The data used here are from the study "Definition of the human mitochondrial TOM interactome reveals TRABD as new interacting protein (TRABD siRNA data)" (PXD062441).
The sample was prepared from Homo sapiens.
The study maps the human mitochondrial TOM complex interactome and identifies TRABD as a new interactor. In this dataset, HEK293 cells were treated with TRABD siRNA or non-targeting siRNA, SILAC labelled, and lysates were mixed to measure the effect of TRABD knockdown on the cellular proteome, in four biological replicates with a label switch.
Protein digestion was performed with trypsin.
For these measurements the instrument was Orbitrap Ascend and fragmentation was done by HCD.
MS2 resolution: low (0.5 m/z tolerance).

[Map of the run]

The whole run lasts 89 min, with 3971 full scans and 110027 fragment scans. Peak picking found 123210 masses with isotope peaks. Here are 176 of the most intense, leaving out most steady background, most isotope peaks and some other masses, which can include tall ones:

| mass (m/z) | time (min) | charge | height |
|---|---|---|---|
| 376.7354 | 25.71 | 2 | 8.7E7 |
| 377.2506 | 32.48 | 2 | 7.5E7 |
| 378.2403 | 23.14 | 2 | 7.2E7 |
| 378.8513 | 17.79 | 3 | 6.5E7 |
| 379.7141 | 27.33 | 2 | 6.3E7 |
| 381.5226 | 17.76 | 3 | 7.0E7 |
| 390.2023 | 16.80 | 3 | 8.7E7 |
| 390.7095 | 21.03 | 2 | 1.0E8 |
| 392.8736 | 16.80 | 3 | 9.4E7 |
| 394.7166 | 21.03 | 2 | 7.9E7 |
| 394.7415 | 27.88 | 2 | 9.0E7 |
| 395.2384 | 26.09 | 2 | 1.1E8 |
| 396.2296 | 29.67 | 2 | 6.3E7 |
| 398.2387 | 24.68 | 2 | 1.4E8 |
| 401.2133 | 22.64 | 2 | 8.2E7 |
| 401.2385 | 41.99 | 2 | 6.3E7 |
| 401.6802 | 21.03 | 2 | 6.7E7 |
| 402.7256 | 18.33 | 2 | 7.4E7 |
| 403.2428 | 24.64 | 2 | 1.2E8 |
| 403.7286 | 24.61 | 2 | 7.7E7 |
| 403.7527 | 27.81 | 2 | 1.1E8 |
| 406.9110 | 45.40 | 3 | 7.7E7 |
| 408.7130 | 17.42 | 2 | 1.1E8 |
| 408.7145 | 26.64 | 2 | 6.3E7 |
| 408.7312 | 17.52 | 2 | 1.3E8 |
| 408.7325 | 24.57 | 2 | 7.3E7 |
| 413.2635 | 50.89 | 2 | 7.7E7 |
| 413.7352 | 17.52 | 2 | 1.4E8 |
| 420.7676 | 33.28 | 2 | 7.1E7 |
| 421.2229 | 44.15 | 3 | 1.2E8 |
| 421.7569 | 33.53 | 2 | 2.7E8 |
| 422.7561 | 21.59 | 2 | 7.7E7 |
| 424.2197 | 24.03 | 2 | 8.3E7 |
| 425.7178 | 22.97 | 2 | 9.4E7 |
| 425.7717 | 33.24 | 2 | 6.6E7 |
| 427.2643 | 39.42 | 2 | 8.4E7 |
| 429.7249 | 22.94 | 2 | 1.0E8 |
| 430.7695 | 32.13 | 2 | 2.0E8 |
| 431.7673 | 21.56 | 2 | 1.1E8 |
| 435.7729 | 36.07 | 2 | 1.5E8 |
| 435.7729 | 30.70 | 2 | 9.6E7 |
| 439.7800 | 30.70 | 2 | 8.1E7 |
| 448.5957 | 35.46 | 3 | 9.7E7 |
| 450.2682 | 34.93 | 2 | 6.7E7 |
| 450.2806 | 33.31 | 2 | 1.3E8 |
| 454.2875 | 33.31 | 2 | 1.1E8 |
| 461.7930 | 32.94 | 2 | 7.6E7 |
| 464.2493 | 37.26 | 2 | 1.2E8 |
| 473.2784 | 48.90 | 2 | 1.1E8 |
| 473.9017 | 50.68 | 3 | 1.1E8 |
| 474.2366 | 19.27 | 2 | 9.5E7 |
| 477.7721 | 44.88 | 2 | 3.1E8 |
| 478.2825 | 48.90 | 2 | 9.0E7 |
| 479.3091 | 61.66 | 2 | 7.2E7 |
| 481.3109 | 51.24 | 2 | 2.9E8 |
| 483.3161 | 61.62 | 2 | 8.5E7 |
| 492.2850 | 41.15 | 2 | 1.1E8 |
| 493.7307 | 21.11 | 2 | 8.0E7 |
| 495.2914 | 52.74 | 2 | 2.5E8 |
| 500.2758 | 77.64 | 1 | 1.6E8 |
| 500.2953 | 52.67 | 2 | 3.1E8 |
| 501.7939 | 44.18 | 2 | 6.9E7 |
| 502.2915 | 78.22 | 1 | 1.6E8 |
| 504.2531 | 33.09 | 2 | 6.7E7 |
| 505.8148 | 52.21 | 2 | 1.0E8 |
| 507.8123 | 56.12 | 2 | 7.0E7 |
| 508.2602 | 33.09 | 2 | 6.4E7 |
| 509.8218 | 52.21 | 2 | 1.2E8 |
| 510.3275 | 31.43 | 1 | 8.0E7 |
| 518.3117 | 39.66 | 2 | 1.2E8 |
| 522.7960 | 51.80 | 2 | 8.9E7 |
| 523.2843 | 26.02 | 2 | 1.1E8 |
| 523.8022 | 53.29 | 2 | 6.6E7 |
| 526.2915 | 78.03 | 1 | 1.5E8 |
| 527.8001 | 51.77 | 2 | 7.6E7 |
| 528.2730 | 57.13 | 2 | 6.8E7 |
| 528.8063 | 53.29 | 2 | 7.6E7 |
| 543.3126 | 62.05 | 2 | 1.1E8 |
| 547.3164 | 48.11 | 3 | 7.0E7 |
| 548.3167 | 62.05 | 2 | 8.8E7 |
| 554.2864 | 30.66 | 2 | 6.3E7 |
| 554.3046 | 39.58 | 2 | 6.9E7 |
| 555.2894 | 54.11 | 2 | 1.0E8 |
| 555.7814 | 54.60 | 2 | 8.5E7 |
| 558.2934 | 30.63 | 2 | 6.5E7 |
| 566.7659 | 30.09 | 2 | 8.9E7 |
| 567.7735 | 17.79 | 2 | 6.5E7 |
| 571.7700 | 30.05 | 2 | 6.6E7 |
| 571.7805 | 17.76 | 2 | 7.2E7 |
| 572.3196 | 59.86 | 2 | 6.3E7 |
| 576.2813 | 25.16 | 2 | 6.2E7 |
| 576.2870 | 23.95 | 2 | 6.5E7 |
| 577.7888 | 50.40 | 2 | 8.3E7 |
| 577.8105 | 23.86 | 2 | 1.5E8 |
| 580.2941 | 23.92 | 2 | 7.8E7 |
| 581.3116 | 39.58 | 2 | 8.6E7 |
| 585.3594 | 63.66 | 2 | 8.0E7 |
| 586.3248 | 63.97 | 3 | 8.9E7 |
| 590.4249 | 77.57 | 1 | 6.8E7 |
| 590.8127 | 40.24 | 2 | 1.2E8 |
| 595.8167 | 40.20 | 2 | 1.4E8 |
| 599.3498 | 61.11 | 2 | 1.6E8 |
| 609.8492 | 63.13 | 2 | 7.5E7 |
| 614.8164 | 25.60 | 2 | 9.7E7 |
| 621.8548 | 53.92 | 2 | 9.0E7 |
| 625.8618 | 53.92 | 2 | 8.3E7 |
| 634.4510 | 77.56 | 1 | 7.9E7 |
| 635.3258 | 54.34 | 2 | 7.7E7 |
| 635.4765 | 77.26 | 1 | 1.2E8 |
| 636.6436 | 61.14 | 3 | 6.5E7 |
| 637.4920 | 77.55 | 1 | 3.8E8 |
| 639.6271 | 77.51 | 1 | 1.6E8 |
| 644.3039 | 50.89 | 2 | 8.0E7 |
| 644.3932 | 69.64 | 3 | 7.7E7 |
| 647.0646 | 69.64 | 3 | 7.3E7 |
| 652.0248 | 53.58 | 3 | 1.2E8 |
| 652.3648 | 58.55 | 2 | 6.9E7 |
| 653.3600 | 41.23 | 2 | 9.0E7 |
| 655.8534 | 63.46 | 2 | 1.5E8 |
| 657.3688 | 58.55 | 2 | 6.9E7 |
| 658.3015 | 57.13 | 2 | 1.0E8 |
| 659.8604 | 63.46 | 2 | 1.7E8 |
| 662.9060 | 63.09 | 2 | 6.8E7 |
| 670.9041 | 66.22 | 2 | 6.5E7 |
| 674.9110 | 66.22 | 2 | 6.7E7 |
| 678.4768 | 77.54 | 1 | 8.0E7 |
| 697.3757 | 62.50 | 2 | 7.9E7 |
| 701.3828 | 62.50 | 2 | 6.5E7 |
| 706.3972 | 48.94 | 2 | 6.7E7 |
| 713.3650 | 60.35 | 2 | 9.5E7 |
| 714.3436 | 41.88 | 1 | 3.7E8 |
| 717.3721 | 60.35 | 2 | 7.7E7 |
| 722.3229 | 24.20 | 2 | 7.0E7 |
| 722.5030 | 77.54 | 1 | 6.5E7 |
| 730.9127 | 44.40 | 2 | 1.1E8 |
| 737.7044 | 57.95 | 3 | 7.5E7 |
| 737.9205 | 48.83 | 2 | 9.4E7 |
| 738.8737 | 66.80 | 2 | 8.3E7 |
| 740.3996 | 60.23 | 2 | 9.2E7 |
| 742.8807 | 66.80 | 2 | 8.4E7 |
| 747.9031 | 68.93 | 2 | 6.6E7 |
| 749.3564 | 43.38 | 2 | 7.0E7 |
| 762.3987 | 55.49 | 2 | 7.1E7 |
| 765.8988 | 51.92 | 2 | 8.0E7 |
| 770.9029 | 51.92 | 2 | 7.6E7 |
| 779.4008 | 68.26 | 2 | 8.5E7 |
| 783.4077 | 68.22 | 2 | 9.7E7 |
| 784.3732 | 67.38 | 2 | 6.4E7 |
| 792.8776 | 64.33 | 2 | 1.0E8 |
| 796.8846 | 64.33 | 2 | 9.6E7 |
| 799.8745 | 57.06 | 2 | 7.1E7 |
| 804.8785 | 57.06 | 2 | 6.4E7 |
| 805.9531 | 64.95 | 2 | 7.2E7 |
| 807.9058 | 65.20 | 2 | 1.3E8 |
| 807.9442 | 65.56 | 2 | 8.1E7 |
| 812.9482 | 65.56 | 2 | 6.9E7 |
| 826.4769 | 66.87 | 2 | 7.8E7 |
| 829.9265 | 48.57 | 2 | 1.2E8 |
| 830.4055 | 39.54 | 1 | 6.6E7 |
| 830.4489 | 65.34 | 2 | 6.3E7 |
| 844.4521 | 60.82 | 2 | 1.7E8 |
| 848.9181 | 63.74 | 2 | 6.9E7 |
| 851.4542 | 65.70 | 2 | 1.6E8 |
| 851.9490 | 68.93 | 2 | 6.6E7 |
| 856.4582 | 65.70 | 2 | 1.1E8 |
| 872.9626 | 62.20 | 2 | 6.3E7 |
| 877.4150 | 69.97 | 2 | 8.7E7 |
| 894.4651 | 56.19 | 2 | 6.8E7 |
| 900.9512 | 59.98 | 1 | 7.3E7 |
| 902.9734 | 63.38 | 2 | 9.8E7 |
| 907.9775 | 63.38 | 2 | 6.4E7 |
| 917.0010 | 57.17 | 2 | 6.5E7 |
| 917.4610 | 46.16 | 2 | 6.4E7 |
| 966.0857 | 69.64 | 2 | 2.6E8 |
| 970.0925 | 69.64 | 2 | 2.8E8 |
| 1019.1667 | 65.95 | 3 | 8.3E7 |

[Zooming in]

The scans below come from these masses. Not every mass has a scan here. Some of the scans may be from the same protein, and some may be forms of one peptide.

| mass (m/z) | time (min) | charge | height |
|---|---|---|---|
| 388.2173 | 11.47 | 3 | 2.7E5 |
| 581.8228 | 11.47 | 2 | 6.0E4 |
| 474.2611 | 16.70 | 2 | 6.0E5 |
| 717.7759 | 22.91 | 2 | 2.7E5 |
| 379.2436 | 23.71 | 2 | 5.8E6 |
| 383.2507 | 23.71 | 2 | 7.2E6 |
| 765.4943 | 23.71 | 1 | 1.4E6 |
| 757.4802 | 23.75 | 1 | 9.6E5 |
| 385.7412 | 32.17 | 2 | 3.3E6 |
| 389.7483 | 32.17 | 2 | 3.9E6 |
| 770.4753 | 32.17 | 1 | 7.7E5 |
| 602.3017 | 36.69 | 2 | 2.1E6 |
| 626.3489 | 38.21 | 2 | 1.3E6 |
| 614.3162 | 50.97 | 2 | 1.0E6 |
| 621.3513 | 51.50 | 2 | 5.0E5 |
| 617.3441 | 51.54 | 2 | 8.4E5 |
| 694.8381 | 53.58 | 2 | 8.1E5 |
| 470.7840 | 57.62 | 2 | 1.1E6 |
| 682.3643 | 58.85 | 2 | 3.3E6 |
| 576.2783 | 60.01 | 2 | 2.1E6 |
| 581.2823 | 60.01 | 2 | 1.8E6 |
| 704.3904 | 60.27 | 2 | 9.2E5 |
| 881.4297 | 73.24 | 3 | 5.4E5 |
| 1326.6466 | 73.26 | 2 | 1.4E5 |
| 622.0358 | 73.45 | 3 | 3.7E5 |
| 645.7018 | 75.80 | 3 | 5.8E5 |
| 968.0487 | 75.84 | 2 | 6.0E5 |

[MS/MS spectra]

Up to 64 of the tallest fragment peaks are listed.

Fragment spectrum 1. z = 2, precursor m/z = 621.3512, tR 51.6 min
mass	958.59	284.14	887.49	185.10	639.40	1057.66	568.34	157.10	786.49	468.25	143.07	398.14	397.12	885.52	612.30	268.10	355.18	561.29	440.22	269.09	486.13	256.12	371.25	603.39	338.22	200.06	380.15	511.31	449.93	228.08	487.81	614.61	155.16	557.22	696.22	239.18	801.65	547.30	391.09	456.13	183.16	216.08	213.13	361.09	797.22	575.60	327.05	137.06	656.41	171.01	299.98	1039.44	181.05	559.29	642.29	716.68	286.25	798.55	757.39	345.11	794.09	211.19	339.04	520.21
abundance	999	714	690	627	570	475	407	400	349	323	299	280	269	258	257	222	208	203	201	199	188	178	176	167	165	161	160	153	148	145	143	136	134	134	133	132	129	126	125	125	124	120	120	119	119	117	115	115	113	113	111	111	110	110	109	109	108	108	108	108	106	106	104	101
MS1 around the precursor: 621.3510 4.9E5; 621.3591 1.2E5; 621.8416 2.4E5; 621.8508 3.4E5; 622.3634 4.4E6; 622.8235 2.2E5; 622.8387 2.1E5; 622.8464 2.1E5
Proposed peptides:
* LAVATFAGIENK[Label:13C(6)15N(2)] | 99%
Protein: Electrogenic aspartate/glutamate antiporter SLC25A13, mitochondrial (SLC25A13, Q9UJS0)
Fragment matches:
137.06  y1-H2O
155.16  y1
157.10  a2
185.10  b2
256.12  a3
284.14  b3
355.18  b4
380.15  y3-H2O
398.14  y3
456.13  b5
511.31  y4
568.34  y5
603.39  b6
612.30  p-H2O++
639.40  y6
656.41  b7-H2O
786.49  y7
887.49  y8
958.59  y9
1057.66  y10

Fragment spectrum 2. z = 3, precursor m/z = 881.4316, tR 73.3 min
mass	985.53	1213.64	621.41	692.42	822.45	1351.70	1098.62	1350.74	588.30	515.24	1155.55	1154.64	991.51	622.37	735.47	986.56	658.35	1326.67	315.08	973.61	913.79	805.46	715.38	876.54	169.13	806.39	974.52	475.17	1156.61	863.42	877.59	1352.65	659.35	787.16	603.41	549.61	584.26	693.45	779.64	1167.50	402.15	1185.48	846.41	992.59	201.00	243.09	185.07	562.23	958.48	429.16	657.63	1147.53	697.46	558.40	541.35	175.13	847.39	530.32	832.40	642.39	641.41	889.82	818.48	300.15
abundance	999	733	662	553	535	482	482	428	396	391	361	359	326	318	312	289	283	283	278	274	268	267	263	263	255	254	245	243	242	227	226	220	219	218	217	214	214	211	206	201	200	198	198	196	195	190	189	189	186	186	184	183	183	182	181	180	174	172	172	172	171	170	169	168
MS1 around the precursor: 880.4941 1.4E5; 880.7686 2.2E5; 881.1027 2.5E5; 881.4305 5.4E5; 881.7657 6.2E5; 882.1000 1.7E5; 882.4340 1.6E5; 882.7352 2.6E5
Proposed peptides:
* ATGATQQDANASSLLDIYSFWLNR | 99%
Protein: a variant or close relative of Nucleolar and coiled-body phosphoprotein 1 (NOLC1, Q14978)
Fragment matches:
175.13  y1
402.15  b5 or y3
515.24  b11++
530.32  b6
588.30  y4
641.41  b7-NH3
658.35  b7
715.38  b15++
735.47  y5
805.46  y6-NH3
822.45  y6
958.48  b10
985.53  y7
986.56  y7 iso1
1098.62  y8
1213.64  y9
1326.67  y10

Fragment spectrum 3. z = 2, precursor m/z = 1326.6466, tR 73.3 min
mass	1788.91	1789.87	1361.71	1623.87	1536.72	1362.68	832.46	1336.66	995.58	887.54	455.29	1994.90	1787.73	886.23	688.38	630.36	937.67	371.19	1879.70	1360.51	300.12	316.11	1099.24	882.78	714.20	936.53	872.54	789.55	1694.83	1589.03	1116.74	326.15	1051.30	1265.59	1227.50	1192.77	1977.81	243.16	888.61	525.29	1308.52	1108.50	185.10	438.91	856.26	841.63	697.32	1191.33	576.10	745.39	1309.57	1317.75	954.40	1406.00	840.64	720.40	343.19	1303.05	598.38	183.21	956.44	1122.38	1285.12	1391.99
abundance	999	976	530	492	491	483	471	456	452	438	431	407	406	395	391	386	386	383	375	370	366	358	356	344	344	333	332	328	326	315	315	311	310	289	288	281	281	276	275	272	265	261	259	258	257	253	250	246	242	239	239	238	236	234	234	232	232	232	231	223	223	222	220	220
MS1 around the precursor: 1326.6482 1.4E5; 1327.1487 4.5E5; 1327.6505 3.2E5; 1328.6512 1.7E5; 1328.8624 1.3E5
Compared with scan 2, this peptide measures about 10.01 Da heavier. Moved by the same mass: scan 2's y1 to 185.10, y4 to 598.38, y5 to 745.39, y6 to 832.46, y7 to 995.58.
Proposed peptides:
* ATGATQQDANASSLLDIYSFWLNR[Label:13C(6)15N(4)] | 99%
Protein: a variant or close relative of Nucleolar and coiled-body phosphoprotein 1 (NOLC1, Q14978)
Fragment matches:
185.10  y1
598.38  y4
745.39  y5
832.46  y6
995.58  y7
1108.50  y8
1317.75  p-H2O++
1336.66  y10
1536.72  y12
1623.87  y13
1694.83  y14
1879.70  y16
1977.81  y17-NH3
1994.90  y17

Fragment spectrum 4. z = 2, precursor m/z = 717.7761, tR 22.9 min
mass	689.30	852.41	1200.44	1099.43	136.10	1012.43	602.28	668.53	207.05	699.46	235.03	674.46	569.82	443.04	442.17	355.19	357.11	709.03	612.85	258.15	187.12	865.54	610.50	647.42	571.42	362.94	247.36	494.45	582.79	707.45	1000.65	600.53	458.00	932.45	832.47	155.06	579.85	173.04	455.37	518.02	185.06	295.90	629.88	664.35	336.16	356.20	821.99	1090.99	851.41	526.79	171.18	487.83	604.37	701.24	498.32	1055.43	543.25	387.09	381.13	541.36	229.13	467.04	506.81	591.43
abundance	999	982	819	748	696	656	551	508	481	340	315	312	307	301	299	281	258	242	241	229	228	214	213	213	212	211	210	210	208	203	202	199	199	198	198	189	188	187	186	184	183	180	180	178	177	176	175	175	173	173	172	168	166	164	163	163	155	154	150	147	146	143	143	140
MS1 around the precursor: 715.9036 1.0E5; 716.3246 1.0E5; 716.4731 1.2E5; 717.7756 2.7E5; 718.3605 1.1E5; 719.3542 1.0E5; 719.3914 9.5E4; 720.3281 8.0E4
Proposed peptides:
* YATSC[Carbamidomethyl]YSC[Carbamidomethyl]C[Carbamidomethyl]PR[Label:13C(6)15N(4)] | 99%
Protein: Bifunctional coenzyme A synthase (COASY, Q13057)
Fragment matches:
185.06  y1
207.05  a2
235.03  b2
336.16  b3
442.17  y3
506.81  y7++
602.28  y4
689.30  y5
709.03  p-H2O++
852.41  y6
1012.43  y7
1099.43  y8
1200.44  y9

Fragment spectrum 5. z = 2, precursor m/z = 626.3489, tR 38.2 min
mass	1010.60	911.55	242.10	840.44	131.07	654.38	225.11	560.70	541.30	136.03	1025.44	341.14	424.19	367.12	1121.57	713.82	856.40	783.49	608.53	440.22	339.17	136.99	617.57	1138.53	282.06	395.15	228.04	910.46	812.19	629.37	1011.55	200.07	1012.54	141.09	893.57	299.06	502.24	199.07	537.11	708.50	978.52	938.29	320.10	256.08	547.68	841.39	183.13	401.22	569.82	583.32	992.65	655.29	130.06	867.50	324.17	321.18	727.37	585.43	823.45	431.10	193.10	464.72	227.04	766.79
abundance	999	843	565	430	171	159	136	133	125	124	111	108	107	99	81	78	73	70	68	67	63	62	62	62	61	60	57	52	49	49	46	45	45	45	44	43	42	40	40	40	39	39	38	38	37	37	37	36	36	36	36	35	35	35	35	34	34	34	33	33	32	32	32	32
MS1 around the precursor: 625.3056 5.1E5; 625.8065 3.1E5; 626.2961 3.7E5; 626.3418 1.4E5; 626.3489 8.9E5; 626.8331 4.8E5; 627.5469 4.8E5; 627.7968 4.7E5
Proposed peptides:
* LQVAGEITTGPR[Label:13C(6)15N(4)] | 99%
Protein: Electrogenic aspartate/glutamate antiporter SLC25A13, mitochondrial (SLC25A13, Q9UJS0) (or a close relative)
Fragment matches:
225.11  b2-NH3
242.10  b2
282.06  y2
324.17  b3-NH3
339.17  y3
341.14  b3
395.15  b4-NH3
440.22  y4
541.30  y5
560.70  y11-H2O++
569.82  y11++
654.38  y6
655.29  y6 iso1
783.49  y7
823.45  y8-NH3
840.44  y8
841.39  y8 iso1
911.55  y9
1010.60  y10
1011.55  y10 iso1
1121.57  y11-NH3
1138.53  y11

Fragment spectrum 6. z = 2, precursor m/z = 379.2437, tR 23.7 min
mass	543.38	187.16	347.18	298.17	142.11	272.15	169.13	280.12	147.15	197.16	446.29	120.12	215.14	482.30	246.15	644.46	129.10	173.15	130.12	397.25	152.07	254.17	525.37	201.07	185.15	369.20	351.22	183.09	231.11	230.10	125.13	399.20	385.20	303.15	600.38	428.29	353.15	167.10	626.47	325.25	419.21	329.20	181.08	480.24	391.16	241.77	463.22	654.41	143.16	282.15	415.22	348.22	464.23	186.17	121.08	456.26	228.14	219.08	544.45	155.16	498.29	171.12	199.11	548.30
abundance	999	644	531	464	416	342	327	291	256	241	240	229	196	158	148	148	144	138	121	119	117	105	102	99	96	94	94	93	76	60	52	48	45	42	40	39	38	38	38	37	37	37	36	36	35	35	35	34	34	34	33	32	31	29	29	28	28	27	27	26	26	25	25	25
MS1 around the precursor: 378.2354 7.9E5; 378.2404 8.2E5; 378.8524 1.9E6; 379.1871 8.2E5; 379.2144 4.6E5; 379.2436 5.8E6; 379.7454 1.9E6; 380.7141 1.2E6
Proposed peptides:
* ITPVTVK | 99%
Protein: Nucleolar and coiled-body phosphoprotein 1 (NOLC1, Q14978)
Fragment matches:
129.10  y1-H2O
147.15  y1
187.16  a2
197.16  b2-H2O
215.14  b2
228.14  y2-H2O
246.15  y2
272.15  y5++
329.20  y3-H2O
347.18  y3
428.29  y4-H2O
446.29  y4
525.37  y5-H2O
543.38  y5
544.45  y5 iso1
626.47  y6-H2O
644.46  y6

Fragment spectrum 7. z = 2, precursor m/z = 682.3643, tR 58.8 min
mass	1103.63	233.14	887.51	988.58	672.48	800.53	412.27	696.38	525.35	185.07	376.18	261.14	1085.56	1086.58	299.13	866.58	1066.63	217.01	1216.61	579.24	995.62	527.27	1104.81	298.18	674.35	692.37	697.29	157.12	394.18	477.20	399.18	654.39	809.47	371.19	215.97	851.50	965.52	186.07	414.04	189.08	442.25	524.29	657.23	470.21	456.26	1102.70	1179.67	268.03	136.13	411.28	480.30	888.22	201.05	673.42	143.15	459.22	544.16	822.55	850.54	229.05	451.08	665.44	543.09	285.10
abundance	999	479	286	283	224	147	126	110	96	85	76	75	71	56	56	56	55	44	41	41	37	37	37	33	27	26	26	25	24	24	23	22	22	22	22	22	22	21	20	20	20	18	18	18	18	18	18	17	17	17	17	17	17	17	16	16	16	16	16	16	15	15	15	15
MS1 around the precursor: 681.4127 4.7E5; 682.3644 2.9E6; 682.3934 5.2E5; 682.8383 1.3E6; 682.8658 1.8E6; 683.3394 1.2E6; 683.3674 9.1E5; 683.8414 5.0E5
Proposed peptides:
* FIDTSQFILNR[Label:13C(6)15N(4)] | 99%
Protein: Mitochondrial import inner membrane translocase subunit Tim8 A (TIMM8A, O60220)
Fragment matches:
185.07  y1
233.14  a2
261.14  b2
299.13  y2
376.18  b3
394.18  y3-H2O
412.27  y3
477.20  b4
525.35  y4
654.39  y5-H2O
672.48  y5
673.42  y5 iso1
674.35  b6-H2O
692.37  b6
800.53  y6
887.51  y7
988.58  y8
1085.56  y9-H2O
1103.63  y9
1104.81  y9 iso1
1216.61  y10

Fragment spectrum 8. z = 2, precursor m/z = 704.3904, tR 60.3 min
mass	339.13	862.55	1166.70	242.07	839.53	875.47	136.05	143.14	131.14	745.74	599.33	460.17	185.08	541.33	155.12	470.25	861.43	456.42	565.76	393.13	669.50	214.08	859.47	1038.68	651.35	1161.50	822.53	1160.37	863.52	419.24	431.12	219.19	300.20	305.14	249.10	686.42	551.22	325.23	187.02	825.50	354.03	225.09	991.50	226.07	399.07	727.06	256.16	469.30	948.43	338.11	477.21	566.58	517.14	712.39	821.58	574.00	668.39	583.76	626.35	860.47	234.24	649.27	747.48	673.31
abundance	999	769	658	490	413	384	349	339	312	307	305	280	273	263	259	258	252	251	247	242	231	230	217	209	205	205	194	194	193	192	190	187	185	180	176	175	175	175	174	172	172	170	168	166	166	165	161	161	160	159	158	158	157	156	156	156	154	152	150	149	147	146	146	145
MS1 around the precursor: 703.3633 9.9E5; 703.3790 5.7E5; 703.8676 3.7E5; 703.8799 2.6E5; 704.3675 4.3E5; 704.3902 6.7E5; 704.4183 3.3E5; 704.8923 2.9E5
Proposed peptides:
* LQQYYIFIPSK[Label:13C(6)15N(2)] | 99%
Protein: Probable ATP-dependent RNA helicase DDX47 (DDX47, Q9H0S4)
Fragment matches:
136.05  imm Y
155.12  y1
214.08  a2
225.09  b2-NH3 or y2-NH3
242.07  y2 or b2
300.20  y5++
339.13  y3
583.76  y9++
599.33  y5
712.39  y6
875.47  y7
1038.68  y8
1166.70  y9

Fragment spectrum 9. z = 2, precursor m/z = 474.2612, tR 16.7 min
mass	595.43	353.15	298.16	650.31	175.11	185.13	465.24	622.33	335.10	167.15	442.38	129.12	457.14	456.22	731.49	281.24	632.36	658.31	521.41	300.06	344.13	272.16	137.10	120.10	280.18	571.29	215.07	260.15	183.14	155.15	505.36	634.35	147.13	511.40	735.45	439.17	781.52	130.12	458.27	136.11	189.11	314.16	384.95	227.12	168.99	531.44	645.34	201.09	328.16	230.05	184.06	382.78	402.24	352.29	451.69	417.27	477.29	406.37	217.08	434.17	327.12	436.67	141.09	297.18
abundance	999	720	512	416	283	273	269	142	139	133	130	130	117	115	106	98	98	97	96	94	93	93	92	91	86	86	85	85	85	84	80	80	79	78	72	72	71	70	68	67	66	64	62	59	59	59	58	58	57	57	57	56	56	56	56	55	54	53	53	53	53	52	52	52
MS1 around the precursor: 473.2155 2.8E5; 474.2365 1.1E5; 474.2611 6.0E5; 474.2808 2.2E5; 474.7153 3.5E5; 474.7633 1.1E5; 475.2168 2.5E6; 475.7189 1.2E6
Proposed peptides:
* R[Label:13C(6)15N(4)]ADPAELR[Label:13C(6)15N(4)] | 99%
Protein: Electrogenic aspartate/glutamate antiporter SLC25A13, mitochondrial (SLC25A13, Q9UJS0)
Fragment matches:
167.15  y1-H2O
185.13  y1
280.18  y2-H2O
281.24  y2-NH3
298.16  y2
335.10  b3-H2O
353.15  b3
465.24  p-H2O++
521.41  b5
595.43  y5
622.33  a6
632.36  b6-H2O
650.31  b6
781.52  y7

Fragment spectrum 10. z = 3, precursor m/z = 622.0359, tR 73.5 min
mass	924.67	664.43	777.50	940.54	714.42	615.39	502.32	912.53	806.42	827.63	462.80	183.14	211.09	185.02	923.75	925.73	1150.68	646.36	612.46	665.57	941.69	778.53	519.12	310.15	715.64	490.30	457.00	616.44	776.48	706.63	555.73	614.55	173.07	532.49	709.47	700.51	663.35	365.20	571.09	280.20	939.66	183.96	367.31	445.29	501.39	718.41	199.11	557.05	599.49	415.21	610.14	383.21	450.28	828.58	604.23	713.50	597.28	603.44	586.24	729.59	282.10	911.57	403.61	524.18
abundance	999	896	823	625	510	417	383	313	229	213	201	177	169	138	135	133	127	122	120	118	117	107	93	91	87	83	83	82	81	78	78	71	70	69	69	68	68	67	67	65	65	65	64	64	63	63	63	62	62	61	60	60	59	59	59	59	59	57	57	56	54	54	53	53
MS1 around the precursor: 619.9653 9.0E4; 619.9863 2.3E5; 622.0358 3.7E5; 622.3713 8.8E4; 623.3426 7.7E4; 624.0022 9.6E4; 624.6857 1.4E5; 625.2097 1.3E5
Proposed peptides:
* R[Label:13C(6)15N(4)]VVPSDLYPLVLGFLR[Label:13C(6)15N(4)] | 99%
Protein: Nucleolar and coiled-body phosphoprotein 1 (NOLC1, Q14978)
Fragment matches:
183.14  b3++
185.02  y1
280.20  y2-H2O
365.20  b3
462.80  y8++
502.32  y4
519.12  b9++
615.39  y5
616.44  y5 iso1
646.36  b6-H2O
664.43  b6
665.57  b6 iso1
714.42  y6
777.50  b7
778.53  b7 iso1
827.63  y7
828.58  y7 iso1
924.67  y8
925.73  y8 iso1
940.54  b8
941.69  b8 iso1
1150.68  b10

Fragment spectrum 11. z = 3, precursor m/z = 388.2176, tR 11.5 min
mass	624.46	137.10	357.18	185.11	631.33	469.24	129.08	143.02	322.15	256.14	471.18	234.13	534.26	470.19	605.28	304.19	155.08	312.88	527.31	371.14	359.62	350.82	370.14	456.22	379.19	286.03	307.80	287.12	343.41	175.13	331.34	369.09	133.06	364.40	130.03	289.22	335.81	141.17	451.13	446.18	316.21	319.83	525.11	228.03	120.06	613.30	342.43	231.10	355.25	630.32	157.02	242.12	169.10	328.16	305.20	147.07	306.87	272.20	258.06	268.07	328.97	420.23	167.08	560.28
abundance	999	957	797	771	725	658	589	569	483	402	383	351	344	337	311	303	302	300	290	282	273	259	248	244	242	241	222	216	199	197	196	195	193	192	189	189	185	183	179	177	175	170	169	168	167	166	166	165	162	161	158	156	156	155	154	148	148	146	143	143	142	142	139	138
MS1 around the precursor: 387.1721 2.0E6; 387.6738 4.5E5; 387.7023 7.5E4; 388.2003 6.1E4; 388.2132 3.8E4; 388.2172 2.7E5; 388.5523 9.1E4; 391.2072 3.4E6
Proposed peptides:
* NSSNK[Label:13C(6)15N(2)]PAVTTK[Label:13C(6)15N(2)] | 99%
Protein: Nucleolar and coiled-body phosphoprotein 1 (NOLC1, Q14978)
Fragment matches:
137.10  y1-H2O
155.08  y1
256.14  y2
312.88  y6++
357.18  y3
456.22  y4
527.31  y5
624.46  y6

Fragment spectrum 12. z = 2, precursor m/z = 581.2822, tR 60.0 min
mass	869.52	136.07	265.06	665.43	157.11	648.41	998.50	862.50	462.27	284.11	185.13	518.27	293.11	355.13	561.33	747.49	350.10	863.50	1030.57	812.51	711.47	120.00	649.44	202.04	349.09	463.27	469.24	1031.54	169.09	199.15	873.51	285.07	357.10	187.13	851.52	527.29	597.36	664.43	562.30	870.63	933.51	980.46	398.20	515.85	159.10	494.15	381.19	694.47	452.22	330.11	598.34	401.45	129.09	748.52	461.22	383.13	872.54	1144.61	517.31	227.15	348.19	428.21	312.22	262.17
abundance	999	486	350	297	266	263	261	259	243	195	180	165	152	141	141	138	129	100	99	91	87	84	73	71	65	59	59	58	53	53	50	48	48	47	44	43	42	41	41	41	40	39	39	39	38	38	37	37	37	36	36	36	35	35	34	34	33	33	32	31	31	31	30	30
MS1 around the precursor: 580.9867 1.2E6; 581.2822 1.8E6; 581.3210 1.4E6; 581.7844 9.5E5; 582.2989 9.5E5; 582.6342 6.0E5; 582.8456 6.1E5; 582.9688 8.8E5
Proposed peptides:
* YEGFFGLYR[Label:13C(6)15N(4)] | 99%
Protein: Electrogenic aspartate/glutamate antiporter SLC25A13, mitochondrial (SLC25A13, Q9UJS0) (or a close relative)
Fragment matches:
120.00  imm F
185.13  y1
265.06  a2
293.11  b2
330.11  y2-H2O
348.19  y2
350.10  b3
461.22  y3
469.24  a4
518.27  y4
648.41  y5-NH3
649.44  y5-NH3 iso1
665.43  y5
812.51  y6
869.52  y7
870.63  y7 iso1
980.46  y8-H2O
998.50  y8

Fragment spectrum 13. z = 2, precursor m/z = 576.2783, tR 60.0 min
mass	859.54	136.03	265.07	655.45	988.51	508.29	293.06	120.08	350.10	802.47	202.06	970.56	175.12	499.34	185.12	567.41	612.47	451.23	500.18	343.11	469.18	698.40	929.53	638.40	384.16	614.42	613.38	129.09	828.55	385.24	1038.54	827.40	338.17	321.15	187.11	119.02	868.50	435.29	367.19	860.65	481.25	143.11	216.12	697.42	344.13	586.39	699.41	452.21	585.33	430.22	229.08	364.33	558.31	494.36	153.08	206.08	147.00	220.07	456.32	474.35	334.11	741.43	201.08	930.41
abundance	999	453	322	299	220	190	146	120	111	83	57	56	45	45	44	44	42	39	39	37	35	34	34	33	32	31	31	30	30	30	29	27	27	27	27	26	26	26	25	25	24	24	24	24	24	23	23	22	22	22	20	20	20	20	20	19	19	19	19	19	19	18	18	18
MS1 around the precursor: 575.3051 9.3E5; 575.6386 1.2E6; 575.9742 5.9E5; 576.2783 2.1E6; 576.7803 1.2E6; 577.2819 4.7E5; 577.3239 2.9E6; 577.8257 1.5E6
Relative to scan 12, the neutral mass is about 10.01 Da lighter. The peaks in common include that scan's b2 and b3. Shifted by that mass: that scan's y1 to 175.12, y2 to 338.17, y3 to 451.23, y4 to 508.29, y5 to 655.45.
Proposed peptides:
* YEGFFGLYR | 99%
Protein: Electrogenic aspartate/glutamate antiporter SLC25A13, mitochondrial (SLC25A13, Q9UJS0) (or a close relative)
Fragment matches:
120.08  imm F
175.12  y1
265.07  a2
293.06  b2
321.15  y2-NH3
338.17  y2
350.10  b3
430.22  y7++
451.23  y3
469.18  a4
508.29  y4
567.41  p-H2O++
638.40  y5-NH3
655.45  y5
802.47  y6
859.54  y7
860.65  y7 iso1
970.56  y8-H2O
988.51  y8

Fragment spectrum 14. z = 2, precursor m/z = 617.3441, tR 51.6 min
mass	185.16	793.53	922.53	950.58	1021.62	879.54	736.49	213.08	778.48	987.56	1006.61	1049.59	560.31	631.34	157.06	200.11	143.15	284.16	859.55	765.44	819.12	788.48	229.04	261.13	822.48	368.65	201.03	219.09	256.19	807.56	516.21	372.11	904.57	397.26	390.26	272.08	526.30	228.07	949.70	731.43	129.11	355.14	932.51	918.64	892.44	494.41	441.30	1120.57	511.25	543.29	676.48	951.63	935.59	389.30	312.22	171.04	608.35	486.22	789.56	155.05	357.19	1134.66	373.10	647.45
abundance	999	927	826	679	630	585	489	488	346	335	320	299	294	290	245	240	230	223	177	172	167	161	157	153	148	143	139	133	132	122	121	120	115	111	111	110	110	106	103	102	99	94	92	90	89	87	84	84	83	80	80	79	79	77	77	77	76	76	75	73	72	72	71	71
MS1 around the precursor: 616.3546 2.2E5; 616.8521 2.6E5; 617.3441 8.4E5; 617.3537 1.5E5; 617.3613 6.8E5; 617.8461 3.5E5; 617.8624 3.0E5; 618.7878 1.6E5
Compared with scan 1, the neutral mass is about 8.01 Da lighter. The peaks in common include scan 1's b2, b3 and b4. Moved by the same mass: scan 1's y3 to 390.26, y5 to 560.31, y6 to 631.34, y7 to 778.48, y8 to 879.54.
Proposed peptides:
* LAVATFAGIENK | 99%
Protein: Electrogenic aspartate/glutamate antiporter SLC25A13, mitochondrial (SLC25A13, Q9UJS0)
Fragment matches:
129.11  y1-H2O
185.16  b2
256.19  a3
261.13  y2
284.16  b3
355.14  b4
390.26  y3
486.22  y4-NH3
543.29  y5-NH3
560.31  y5
608.35  p-H2O++
631.34  y6
731.43  b8
778.48  y7
879.54  y8
932.51  y9-H2O
950.58  y9
951.63  y9 iso1
1049.59  y10
1120.57  y11

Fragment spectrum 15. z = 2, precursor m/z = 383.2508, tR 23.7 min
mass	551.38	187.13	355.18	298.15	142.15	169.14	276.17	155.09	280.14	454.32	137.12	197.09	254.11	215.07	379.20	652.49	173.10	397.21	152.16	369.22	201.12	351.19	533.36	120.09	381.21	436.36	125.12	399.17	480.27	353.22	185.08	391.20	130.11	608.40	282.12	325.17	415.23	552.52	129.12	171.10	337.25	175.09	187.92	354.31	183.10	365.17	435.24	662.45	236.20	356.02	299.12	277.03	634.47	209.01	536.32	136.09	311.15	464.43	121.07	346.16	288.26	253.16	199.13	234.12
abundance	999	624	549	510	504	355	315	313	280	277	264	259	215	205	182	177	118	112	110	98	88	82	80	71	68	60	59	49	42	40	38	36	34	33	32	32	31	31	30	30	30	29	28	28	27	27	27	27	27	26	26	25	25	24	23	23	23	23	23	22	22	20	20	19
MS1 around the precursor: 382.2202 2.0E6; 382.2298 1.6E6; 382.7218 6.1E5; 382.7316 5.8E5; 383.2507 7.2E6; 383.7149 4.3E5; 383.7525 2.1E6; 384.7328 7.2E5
Compared with scan 6, this peptide measures about 8.01 Da heavier. The peaks in common include that scan's b2. Shifted by that mass: scan 6's y1 to 155.09, y2 to 254.11, y3 to 355.18, y4 to 454.32, y5 to 551.38.
Proposed peptides:
* ITPVTVK[Label:13C(6)15N(2)] | 99%
Protein: Nucleolar and coiled-body phosphoprotein 1 (NOLC1, Q14978)
Fragment matches:
137.12  y1-H2O
155.09  y1
187.13  a2
197.09  b2-H2O
215.07  b2
236.20  y2-H2O
254.11  y2
276.17  y5++
337.25  y3-H2O
355.18  y3
356.02  y3 iso1
436.36  y4-H2O
454.32  y4
533.36  y5-H2O
551.38  y5
552.52  y5 iso1
634.47  y6-H2O
652.49  y6

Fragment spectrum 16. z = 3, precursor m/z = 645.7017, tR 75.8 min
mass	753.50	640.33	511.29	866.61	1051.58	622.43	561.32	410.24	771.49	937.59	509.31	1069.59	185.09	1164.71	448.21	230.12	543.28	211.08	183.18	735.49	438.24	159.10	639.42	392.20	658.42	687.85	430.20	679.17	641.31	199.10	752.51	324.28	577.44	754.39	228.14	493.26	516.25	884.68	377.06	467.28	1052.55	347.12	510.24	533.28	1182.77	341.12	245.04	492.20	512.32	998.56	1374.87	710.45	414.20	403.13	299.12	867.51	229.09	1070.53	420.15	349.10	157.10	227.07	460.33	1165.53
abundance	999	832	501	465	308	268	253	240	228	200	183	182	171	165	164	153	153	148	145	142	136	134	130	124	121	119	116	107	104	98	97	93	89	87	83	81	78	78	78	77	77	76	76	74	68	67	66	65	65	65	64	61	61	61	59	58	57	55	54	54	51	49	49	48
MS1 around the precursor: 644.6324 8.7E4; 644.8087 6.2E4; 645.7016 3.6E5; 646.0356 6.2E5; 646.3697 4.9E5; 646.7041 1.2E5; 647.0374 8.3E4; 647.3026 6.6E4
Proposed peptides:
* TGAFALPILNALLETPQR[Label:13C(6)15N(4)] | 99%
Protein: Probable ATP-dependent RNA helicase DDX47 (DDX47, Q9H0S4)
Fragment matches:
157.10  y2++
159.10  b2
185.09  y1
230.12  b3
392.20  y3-H2O
410.24  y3
430.20  b5-H2O
448.21  b5
493.26  y4-H2O
511.29  y4
512.32  y4 iso1
533.28  a6
543.28  b6-H2O
561.32  b6
622.43  y5-H2O
639.42  y11++ or b13-H2O++
640.33  y5
641.31  y5 iso1
658.42  b7
687.85  y12++
735.49  y13-H2O++ or y6-H2O
753.50  y6
754.39  y6 iso1
771.49  b8
866.61  y7
867.51  y7 iso1
884.68  b9
937.59  y8
998.56  b10
1051.58  y9
1069.59  b11
1070.53  b11 iso1
1164.71  y10
1165.53  y10 iso1
1182.77  b12
1374.87  y12

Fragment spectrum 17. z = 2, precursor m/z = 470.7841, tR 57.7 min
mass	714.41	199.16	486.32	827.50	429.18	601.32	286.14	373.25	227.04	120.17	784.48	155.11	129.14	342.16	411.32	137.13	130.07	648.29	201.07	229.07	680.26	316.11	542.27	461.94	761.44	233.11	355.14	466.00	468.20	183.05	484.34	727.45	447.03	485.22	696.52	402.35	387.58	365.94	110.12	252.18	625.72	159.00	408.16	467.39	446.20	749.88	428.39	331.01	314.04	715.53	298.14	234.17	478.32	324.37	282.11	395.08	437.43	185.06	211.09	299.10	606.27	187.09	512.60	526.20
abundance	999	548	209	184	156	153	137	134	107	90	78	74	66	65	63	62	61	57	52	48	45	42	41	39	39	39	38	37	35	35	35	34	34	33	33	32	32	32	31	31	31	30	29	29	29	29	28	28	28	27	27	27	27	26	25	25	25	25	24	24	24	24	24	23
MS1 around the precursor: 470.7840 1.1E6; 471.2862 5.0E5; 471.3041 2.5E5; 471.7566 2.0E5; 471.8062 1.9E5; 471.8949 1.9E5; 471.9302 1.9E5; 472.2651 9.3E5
Proposed peptides:
* LILDLSMK[Label:13C(6)15N(2)] | 99%
Protein: Spermine synthase (SMS, P52788)
Fragment matches:
137.13  y1-H2O
155.11  y1
199.16  a2
227.04  b2
286.14  y2
373.25  y3
486.32  y4
601.32  y5
714.41  y6
715.53  y6 iso1
827.50  y7

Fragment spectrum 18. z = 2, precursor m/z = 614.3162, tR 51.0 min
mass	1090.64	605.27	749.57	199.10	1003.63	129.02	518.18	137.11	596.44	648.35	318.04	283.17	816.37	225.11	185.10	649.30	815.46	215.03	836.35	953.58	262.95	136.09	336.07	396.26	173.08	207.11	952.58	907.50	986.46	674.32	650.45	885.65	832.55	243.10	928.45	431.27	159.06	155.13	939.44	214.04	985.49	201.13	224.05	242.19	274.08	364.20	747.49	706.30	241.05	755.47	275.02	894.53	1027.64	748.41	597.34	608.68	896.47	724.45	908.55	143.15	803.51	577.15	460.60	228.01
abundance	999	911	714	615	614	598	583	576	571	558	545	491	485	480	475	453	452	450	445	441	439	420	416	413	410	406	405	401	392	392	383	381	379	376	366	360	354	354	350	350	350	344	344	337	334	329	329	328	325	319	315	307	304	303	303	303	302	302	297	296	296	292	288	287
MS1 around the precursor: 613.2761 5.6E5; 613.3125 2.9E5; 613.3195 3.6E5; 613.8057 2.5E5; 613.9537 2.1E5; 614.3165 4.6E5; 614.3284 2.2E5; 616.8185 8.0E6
Proposed peptides:
* HSTLDFMLGAK[Label:13C(6)15N(2)] | 99%
Protein: Spermine synthase (SMS, P52788)
Fragment matches:
137.11  y1-H2O
155.13  y1
207.11  b2-H2O
225.11  b2
283.17  y3
396.26  y4
605.27  p-H2O++
674.32  y6
1003.63  y9
1090.64  y10

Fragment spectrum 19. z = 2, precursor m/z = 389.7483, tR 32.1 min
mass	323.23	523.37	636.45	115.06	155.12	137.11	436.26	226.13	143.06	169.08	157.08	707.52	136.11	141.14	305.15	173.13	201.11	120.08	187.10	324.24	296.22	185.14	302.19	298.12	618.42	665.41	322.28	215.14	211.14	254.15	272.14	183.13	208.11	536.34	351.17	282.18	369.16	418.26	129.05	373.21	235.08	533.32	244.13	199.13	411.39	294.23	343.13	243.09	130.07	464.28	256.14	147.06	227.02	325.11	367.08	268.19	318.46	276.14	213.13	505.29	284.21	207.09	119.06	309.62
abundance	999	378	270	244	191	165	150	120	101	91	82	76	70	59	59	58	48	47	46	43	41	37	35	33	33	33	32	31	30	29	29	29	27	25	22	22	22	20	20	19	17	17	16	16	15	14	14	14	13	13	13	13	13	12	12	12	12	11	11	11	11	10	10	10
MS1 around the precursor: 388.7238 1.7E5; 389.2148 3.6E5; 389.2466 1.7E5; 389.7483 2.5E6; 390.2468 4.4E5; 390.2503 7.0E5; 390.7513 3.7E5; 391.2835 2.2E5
Proposed peptides:
* AALSLPAK[Label:13C(6)15N(2)] | 99%
Protein: Nucleolar and coiled-body phosphoprotein 1 (NOLC1, Q14978)
Fragment matches:
115.06  a2
137.11  y1-H2O
143.06  b2
155.12  y1
208.11  y2-H2O
226.13  y2
305.15  y3-H2O
323.23  y3
418.26  y4-H2O
436.26  y4
523.37  y5
618.42  y6-H2O
636.45  y6
707.52  y7

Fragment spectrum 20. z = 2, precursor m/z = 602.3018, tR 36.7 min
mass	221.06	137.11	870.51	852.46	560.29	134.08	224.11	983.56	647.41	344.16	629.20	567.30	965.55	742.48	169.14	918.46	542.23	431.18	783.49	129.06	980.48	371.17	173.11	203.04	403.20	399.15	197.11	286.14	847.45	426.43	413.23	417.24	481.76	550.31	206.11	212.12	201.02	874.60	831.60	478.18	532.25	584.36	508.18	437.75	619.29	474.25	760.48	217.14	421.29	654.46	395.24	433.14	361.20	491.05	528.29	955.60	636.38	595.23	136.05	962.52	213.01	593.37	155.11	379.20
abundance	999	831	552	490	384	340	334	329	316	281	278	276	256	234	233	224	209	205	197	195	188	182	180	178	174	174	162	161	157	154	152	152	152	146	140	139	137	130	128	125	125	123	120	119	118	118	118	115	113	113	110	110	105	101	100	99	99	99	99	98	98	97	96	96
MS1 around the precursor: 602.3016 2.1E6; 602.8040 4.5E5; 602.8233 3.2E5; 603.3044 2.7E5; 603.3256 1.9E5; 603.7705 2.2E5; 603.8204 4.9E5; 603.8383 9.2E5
Proposed peptides:
* SK[Label:13C(6)15N(2)]PVFSESLSD | 99%
Protein: Mitochondrial import inner membrane translocase subunit Tim8 A (TIMM8A, O60220)
Fragment matches:
134.08  y1
203.04  y2-H2O
206.11  b2-H2O
221.06  y2
224.11  b2
403.20  y4-H2O or b4-NH3
421.29  y4
532.25  y5-H2O
550.31  y5 or b5-NH3
567.30  b5
593.37  p-H2O++
619.29  y6-H2O
636.38  b6-H2O
654.46  b6
783.49  b7
852.46  b8-H2O
870.51  b8
955.60  a9
962.52  y9-H2O
965.55  b9-H2O
980.48  y9
983.56  b9

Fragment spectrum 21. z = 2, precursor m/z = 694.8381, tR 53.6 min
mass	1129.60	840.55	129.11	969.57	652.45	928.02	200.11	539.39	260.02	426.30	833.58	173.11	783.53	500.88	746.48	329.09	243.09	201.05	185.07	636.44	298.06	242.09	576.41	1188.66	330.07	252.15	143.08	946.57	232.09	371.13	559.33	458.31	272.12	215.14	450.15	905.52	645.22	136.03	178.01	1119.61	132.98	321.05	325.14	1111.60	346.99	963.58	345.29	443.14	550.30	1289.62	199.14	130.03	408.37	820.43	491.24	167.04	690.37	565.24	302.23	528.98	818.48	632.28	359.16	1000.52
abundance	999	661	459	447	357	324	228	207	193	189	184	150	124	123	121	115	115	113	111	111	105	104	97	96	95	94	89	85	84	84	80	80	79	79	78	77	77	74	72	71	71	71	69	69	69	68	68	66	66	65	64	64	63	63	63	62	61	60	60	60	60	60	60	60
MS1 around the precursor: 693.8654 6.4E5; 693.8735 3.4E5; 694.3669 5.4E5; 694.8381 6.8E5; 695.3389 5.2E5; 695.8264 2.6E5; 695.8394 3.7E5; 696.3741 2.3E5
Proposed peptides:
* VC[Carbamidomethyl]C[Carbamidomethyl]EGMLIQLR[Label:13C(6)15N(4)] | 99%
Protein: PAT complex subunit CCDC47 (CCDC47, Q96A33)
Fragment matches:
185.07  y1
232.09  a2
242.09  b2-H2O
243.09  b2-NH3
260.02  b2
408.37  y3-H2O
426.30  y3
539.39  y4
565.24  y9++
636.44  y10-H2O++
652.45  y5
783.53  y6
840.55  y7
963.58  b8
969.57  y8
1111.60  y9-H2O
1129.60  y9
1289.62  y10

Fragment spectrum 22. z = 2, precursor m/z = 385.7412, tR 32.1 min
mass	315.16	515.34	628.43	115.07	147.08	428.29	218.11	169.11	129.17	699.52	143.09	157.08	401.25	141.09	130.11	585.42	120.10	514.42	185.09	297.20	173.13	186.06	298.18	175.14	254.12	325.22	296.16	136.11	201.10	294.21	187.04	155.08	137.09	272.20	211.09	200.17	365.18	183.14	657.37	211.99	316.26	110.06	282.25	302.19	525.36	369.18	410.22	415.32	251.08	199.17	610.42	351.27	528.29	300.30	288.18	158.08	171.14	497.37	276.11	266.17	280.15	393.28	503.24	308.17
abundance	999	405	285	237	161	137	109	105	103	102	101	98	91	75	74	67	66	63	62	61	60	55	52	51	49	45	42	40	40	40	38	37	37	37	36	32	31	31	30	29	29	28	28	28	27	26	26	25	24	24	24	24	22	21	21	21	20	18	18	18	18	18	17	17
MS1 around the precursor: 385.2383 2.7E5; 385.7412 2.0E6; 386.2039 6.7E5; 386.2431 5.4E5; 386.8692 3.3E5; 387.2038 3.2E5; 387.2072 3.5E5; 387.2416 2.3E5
Compared with scan 19, the neutral mass is about 8.01 Da lighter. The peaks in common include scan 19's b2. Moved by the same mass: scan 19's y1 to 147.08, y2 to 218.11, y3 to 315.16, y4 to 428.29, y5 to 515.34.
Proposed peptides:
* AALSLPAK | 99%
Protein: Nucleolar and coiled-body phosphoprotein 1 (NOLC1, Q14978)
Fragment matches:
115.07  a2
129.17  y1-H2O
143.09  b2
147.08  y1
200.17  y2-H2O
201.10  y2-NH3
218.11  y2
297.20  y3-H2O
315.16  y3
325.22  b4-H2O
428.29  y4
515.34  y5
525.36  a6
610.42  y6-H2O
628.43  y6
699.52  y7

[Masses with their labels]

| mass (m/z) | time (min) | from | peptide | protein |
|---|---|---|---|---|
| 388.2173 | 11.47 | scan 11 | NSSNK[Label:13C(6)15N(2)]PAVTTK[Label:13C(6)15N(2)] | NOLC1 |
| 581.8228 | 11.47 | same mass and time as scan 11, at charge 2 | NSSNK[Label:13C(6)15N(2)]PAVTTK[Label:13C(6)15N(2)] | NOLC1 |
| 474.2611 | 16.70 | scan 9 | R[Label:13C(6)15N(4)]ADPAELR[Label:13C(6)15N(4)] | SLC25A13 |
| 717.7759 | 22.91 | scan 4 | YATSC[Carbamidomethyl]YSC[Carbamidomethyl]C[Carbamidomethyl]PR[Label:13C(6)15N(4)] | COASY |
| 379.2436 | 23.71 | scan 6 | ITPVTVK | NOLC1 |
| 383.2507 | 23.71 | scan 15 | ITPVTVK[Label:13C(6)15N(2)] | NOLC1 |
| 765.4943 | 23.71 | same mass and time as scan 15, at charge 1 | ITPVTVK[Label:13C(6)15N(2)] | NOLC1 |
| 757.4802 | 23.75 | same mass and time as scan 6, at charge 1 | ITPVTVK | NOLC1 |
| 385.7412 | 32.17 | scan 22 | AALSLPAK | NOLC1 |
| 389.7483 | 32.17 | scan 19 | AALSLPAK[Label:13C(6)15N(2)] | NOLC1 |
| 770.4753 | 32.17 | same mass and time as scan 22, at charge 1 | AALSLPAK | NOLC1 |
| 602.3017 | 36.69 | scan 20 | SK[Label:13C(6)15N(2)]PVFSESLSD | TIMM8A |
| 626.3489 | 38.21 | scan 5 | LQVAGEITTGPR[Label:13C(6)15N(4)] | SLC25A13 (or a close relative) |
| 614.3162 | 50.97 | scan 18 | HSTLDFMLGAK[Label:13C(6)15N(2)] | SMS |
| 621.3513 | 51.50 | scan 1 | LAVATFAGIENK[Label:13C(6)15N(2)] | SLC25A13 |
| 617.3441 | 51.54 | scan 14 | LAVATFAGIENK | SLC25A13 |
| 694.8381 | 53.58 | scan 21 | VC[Carbamidomethyl]C[Carbamidomethyl]EGMLIQLR[Label:13C(6)15N(4)] | CCDC47 |
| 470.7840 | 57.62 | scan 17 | LILDLSMK[Label:13C(6)15N(2)] | SMS |
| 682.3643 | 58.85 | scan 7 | FIDTSQFILNR[Label:13C(6)15N(4)] | TIMM8A |
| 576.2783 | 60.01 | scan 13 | YEGFFGLYR | SLC25A13 (or a close relative) |
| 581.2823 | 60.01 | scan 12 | YEGFFGLYR[Label:13C(6)15N(4)] | SLC25A13 (or a close relative) |
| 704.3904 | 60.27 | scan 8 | LQQYYIFIPSK[Label:13C(6)15N(2)] | DDX47 |
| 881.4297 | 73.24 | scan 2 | ATGATQQDANASSLLDIYSFWLNR | a variant or close relative of NOLC1 |
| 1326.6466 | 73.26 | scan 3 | ATGATQQDANASSLLDIYSFWLNR[Label:13C(6)15N(4)] | a variant or close relative of NOLC1 |
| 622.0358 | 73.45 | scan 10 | R[Label:13C(6)15N(4)]VVPSDLYPLVLGFLR[Label:13C(6)15N(4)] | NOLC1 |
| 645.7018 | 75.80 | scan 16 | TGAFALPILNALLETPQR[Label:13C(6)15N(4)] | DDX47 |
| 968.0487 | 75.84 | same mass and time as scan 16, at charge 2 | TGAFALPILNALLETPQR[Label:13C(6)15N(4)] | DDX47 |

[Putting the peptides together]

- Scans 1, 5, 9, 12, 13 and 14: 4 peptides of Electrogenic aspartate/glutamate antiporter SLC25A13, mitochondrial (SLC25A13, Q9UJS0). These scans cover residues 11-18, 384-392, 456-467 and 642-653 of its 675 residues. 2 of the peptides could also come from a close relative.
- Scans 2, 3, 6, 10, 11, 15, 19 and 22: 5 peptides of Nucleolar and coiled-body phosphoprotein 1 (NOLC1, Q14978) or of its close relatives.
- Scans 7 and 20: 2 peptides of Mitochondrial import inner membrane translocase subunit Tim8 A (TIMM8A, O60220). These scans cover residues 70-80 and 87-97 of its 97 residues.
- Scans 8 and 16: 2 peptides of Probable ATP-dependent RNA helicase DDX47 (DDX47, Q9H0S4). These scans cover residues 75-92 and 238-248 of its 455 residues.
- Scans 17 and 18: 2 peptides of Spermine synthase (SMS, P52788). These scans cover residues 6-16 and 297-304 of its 366 residues.